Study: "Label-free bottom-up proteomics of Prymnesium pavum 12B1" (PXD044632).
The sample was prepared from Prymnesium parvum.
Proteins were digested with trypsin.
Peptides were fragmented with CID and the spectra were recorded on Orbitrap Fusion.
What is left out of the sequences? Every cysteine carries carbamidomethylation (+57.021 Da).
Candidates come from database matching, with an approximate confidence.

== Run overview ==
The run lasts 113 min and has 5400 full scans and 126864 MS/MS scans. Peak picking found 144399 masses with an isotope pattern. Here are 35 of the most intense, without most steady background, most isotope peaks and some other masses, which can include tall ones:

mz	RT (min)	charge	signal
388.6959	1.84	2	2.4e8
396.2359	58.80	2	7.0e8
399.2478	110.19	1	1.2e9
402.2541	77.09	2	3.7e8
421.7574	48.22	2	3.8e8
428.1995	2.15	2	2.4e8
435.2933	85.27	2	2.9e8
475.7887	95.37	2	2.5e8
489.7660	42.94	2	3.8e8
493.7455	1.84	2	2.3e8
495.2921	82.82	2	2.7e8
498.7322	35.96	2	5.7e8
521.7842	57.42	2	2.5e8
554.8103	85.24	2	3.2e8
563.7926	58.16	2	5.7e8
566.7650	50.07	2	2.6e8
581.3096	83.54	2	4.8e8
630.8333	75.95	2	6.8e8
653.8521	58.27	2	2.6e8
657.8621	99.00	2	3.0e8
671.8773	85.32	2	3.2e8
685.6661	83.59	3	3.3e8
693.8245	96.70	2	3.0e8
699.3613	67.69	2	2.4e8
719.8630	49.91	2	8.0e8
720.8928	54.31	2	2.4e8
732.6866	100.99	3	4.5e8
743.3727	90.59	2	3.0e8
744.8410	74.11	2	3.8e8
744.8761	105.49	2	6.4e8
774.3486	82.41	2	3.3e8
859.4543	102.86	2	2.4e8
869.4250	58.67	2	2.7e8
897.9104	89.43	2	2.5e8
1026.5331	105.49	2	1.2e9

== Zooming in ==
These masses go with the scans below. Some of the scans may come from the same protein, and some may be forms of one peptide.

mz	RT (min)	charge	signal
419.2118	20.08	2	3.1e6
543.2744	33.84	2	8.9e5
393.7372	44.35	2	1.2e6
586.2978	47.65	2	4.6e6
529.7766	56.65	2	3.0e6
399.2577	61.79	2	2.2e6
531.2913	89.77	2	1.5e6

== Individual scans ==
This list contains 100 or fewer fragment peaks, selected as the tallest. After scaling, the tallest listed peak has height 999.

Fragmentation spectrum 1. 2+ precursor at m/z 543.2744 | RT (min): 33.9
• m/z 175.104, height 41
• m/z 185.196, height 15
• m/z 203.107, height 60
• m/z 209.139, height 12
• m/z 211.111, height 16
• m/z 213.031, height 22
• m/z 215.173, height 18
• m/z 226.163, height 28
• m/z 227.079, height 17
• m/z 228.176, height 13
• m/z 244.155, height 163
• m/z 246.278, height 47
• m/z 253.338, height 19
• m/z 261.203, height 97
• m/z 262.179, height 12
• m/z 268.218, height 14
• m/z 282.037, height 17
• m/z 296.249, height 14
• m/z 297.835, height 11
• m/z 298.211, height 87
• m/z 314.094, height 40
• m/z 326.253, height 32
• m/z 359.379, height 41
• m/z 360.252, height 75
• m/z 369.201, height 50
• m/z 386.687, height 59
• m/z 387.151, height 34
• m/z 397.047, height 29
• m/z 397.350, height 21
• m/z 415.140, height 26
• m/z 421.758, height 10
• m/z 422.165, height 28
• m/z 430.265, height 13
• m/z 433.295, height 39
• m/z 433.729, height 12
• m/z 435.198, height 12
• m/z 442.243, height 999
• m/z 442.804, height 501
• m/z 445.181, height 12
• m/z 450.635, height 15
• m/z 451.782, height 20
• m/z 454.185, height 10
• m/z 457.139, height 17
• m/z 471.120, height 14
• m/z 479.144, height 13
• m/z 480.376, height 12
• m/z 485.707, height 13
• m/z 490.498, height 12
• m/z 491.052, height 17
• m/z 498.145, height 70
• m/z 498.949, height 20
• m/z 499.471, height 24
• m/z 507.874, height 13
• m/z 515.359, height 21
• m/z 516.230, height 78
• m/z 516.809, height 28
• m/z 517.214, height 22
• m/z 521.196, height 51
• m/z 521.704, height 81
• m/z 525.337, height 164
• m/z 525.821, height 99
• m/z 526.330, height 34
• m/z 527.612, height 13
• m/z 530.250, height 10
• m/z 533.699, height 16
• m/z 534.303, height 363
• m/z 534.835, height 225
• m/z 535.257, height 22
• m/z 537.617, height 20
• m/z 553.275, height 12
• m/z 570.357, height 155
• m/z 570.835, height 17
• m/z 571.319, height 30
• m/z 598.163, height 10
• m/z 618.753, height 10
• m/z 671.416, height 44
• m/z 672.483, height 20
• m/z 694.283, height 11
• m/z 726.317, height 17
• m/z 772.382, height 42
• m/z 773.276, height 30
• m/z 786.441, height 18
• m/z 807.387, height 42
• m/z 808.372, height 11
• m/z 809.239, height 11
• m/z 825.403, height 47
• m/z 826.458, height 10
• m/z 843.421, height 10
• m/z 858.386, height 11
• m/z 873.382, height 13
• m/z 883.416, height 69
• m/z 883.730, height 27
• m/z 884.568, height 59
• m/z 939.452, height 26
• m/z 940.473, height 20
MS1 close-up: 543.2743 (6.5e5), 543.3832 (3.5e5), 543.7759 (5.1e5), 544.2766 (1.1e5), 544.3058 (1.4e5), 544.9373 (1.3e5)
Assignments:
570.357,y5+
671.416,y6+ +T
786.441,y7+ +D
442.243,y8++ +P
415.140,b4+
726.317,b7+ +TPI
825.403,b8+ +V
939.452,b9+ +N
433.729,y8-NH3++
807.387,b8-H2O+
387.151,a4+
Hits:
1. DSPDTPIVNK [0.99]

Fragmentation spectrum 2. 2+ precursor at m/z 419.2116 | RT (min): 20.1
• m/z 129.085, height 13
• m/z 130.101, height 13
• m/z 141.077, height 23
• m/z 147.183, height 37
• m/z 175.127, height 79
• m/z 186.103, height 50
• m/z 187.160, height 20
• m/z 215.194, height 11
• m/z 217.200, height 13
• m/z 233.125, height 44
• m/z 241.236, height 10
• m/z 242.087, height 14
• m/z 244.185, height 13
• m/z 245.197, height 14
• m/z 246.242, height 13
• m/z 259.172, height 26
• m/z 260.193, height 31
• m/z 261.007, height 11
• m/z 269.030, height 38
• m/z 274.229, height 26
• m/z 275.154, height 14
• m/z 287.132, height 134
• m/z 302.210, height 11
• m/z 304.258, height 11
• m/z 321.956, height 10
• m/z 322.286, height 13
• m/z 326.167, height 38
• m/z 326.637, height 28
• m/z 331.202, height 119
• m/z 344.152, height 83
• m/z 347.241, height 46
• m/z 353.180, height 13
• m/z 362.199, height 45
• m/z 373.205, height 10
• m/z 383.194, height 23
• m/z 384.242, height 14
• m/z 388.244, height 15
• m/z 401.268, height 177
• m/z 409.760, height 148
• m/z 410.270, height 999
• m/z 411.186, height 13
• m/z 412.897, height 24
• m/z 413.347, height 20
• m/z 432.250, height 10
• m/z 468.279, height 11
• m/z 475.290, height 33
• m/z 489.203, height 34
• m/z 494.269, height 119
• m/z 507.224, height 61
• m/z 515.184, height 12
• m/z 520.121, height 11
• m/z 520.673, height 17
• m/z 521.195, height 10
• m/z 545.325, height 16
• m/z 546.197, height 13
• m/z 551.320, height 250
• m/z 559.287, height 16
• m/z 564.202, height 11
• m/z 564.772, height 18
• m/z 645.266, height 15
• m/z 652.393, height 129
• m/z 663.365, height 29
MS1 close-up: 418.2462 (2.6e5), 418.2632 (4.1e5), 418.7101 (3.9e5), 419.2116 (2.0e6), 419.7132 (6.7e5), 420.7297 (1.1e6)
Assignments:
331.202,y3+ +GVR
494.269,y4+ +Y
362.199,y7++ +ATG
287.132,b4+
344.152,b5+ +G
507.224,b6+ +Y
353.180,y7-H2O++
489.203,b6-H2O+
Hits:
1. GGATGYGVR [0.99]

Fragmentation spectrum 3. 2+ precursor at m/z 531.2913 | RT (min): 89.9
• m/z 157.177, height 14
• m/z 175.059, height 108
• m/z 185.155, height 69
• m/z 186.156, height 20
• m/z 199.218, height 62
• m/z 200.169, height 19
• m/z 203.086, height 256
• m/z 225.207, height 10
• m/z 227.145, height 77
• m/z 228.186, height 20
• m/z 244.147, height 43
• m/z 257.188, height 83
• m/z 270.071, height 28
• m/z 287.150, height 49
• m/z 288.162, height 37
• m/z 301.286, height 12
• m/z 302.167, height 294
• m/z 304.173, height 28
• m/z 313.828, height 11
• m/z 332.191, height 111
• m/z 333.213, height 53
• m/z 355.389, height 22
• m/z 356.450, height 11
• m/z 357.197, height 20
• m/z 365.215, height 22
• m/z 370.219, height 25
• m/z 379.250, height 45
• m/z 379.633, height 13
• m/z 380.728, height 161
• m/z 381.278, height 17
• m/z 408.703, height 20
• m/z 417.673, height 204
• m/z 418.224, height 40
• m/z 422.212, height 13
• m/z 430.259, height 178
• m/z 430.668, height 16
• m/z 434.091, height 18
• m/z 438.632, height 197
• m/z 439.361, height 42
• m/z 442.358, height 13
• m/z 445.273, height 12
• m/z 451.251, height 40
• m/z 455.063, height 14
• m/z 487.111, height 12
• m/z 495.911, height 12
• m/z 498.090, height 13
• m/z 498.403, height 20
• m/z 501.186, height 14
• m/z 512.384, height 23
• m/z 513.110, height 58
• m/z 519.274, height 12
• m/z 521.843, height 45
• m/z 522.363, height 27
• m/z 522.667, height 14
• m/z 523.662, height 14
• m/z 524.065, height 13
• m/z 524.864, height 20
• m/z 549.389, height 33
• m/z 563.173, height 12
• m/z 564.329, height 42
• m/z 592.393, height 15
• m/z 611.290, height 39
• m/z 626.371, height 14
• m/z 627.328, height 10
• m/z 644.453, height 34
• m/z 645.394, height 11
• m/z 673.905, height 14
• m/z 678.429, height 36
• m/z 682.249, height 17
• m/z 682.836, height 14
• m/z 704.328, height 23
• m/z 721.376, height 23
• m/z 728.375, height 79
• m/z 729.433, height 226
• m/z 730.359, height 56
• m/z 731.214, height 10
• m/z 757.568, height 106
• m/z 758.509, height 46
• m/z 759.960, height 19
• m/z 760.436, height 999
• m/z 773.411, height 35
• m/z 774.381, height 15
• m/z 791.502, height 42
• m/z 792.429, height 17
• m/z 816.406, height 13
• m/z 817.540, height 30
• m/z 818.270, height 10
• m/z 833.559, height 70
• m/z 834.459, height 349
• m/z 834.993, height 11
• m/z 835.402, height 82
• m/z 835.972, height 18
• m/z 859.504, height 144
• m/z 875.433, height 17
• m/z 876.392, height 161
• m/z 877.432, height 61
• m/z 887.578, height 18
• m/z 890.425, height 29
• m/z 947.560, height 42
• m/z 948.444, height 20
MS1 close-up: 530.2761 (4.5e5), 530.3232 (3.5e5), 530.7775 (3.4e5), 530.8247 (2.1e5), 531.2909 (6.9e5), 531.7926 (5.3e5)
Assignments:
304.173,y2+ +ER
451.251,y3+ +F
564.329,y4+ +L
332.191,y5++ +V
760.436,y6+ +P
380.728,y6++
859.504,y7+ +V
430.259,y7++
203.086,b2+ +AM
302.167,b3+ +V
645.394,y5-H2O+
Hits:
1. AMVPVLFER [0.99]

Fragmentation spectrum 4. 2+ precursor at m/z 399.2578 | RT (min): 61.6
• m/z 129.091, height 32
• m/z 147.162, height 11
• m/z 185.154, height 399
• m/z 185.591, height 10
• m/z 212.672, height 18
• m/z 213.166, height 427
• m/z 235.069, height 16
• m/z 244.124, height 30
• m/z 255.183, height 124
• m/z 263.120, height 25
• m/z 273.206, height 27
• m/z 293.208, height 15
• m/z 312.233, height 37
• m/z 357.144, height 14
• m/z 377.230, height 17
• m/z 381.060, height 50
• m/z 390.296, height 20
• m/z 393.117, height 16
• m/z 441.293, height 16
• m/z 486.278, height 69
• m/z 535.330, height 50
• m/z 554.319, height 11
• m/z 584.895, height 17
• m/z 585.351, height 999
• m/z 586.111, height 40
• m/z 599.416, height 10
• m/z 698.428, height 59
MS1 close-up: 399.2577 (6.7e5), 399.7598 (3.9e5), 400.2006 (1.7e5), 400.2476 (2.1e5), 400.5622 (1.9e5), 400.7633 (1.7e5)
Assignments:
486.278,y4+
585.351,y5+ +V
698.428,y6+ +L
213.166,b2+ +VL
312.233,b3+ +V
Hits:
1. VLVEIPK [0.95]

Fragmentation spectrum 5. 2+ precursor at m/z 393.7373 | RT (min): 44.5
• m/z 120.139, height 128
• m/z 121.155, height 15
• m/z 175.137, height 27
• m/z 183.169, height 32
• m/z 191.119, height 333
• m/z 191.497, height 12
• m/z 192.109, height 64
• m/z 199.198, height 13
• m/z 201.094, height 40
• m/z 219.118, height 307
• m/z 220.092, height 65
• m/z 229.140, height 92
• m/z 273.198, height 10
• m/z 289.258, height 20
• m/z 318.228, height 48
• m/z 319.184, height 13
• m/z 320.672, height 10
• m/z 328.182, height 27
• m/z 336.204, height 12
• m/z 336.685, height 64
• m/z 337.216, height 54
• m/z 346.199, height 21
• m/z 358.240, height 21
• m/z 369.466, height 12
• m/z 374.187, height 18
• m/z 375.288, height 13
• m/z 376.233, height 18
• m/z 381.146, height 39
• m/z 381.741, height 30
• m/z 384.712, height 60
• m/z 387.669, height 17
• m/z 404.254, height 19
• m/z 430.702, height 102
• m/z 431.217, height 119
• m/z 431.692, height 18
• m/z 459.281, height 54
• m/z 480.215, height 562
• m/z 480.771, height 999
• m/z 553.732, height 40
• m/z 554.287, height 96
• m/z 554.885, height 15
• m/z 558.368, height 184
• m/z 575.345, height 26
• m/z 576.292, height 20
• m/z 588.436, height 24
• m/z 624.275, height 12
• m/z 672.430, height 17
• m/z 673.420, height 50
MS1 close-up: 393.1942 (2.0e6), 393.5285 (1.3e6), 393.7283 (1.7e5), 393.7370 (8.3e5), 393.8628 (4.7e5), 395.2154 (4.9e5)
Assignments:
346.199,y3+ +QAK
459.281,y4+ +L
558.368,y5+ +V
328.182,b3+ +LDV
Hits:
1. LDVLQAK [0.90]

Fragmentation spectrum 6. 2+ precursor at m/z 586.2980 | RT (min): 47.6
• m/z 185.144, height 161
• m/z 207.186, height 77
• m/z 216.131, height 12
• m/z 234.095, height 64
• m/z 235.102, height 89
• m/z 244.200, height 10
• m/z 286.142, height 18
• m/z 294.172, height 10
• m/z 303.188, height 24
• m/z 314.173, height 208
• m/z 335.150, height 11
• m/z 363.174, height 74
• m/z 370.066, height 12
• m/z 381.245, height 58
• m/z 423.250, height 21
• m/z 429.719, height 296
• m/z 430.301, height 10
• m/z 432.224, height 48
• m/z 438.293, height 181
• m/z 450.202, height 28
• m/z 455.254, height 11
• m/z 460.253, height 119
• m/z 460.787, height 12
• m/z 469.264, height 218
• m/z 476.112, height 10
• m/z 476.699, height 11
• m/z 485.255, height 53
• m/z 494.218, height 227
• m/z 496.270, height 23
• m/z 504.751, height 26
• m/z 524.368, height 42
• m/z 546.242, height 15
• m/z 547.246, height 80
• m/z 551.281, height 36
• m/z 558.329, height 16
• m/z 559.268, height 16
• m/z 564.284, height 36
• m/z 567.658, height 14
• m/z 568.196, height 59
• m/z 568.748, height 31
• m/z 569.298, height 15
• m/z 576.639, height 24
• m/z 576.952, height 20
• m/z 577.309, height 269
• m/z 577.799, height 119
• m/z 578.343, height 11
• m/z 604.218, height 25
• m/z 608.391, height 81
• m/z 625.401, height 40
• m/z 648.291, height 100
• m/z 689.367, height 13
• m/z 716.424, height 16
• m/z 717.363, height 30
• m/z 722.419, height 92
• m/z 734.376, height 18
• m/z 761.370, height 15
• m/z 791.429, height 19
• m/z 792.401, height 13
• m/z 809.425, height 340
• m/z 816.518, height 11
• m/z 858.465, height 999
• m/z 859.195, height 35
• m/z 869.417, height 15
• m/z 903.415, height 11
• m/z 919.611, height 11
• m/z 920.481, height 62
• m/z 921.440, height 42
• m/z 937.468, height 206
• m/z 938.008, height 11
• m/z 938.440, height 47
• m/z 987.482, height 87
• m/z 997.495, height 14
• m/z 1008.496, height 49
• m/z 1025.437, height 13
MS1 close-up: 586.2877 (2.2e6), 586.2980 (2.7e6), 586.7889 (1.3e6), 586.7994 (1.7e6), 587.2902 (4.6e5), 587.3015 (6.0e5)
Assignments:
303.188,y2+ +QR
432.224,y3+ +E
547.246,y4+ +D
648.291,y5+ +T
761.370,y6+ +L
858.465,y7+ +P
429.719,y7++
987.482,y8+ +E
314.173,b3+ +ALE
869.417,b8+
997.495,b9+ +Q
286.142,y2-NH3+
485.255,y8-H2O++
577.309,precursor-H2O++
577.799,precursor-NH3++
Hits:
1. ALEPLTDEQR [0.99]
Likely also present: YAQSNGLGFSK (2+, m/z 586.29): b3+ 363.174, b4+ 450.202, y8+ 809.425, y9+ 937.468, b9+ 938.440

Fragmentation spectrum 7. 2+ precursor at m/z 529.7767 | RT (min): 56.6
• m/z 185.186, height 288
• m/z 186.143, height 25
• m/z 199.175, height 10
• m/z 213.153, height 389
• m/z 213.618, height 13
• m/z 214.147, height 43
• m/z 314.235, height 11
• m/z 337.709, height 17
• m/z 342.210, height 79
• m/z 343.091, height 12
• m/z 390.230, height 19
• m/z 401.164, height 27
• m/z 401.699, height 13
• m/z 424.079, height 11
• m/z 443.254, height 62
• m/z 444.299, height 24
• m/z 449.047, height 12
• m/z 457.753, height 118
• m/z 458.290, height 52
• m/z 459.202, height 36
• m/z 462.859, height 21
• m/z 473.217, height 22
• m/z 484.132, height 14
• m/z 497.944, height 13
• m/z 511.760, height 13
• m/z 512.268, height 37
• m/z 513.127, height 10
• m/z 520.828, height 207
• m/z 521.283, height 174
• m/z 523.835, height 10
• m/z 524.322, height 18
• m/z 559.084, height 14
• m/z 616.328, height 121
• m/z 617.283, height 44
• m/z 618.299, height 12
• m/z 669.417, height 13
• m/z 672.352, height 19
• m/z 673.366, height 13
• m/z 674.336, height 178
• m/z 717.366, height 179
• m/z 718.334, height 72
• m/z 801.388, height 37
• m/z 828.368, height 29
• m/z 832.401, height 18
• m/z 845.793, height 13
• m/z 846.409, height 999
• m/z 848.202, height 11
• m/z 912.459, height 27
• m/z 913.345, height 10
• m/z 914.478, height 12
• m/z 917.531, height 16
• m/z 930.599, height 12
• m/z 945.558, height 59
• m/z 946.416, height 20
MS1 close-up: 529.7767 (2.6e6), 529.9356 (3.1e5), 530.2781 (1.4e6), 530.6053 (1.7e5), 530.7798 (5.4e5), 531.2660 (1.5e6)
Assignments:
616.328,y5+
717.366,y6+ +T
846.409,y7+ +E
342.210,b3+ +IVE
443.254,b4+ +T
912.459,b8+
521.283,precursor-NH3++
Hits:
1. IVETPEGWK [0.98]

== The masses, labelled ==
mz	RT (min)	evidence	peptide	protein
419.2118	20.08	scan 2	GGATGYGVR	Cytosol aminopeptidase domain-containing protein (A0AB34K1E9)
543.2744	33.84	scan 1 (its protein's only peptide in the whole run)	DSPDTPIVNK	Glycosyltransferase family 28 N-terminal domain-containing protein (A0AB34JL93) (rests on one peptide)
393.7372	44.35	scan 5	LDVLQAK	asparagine--tRNA ligase (A0AB34IL48)
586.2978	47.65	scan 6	ALEPLTDEQR	TIR domain-containing protein (A0AB34IFM4)
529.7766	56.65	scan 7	IVETPEGWK	SnoaL-like domain-containing protein (A0AB34JKE6)
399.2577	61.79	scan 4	VLVEIPK	Uncharacterized protein (A0AB34IBE3)
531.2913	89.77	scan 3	AMVPVLFER	Importin N-terminal domain-containing protein (A0AB34J0Z6)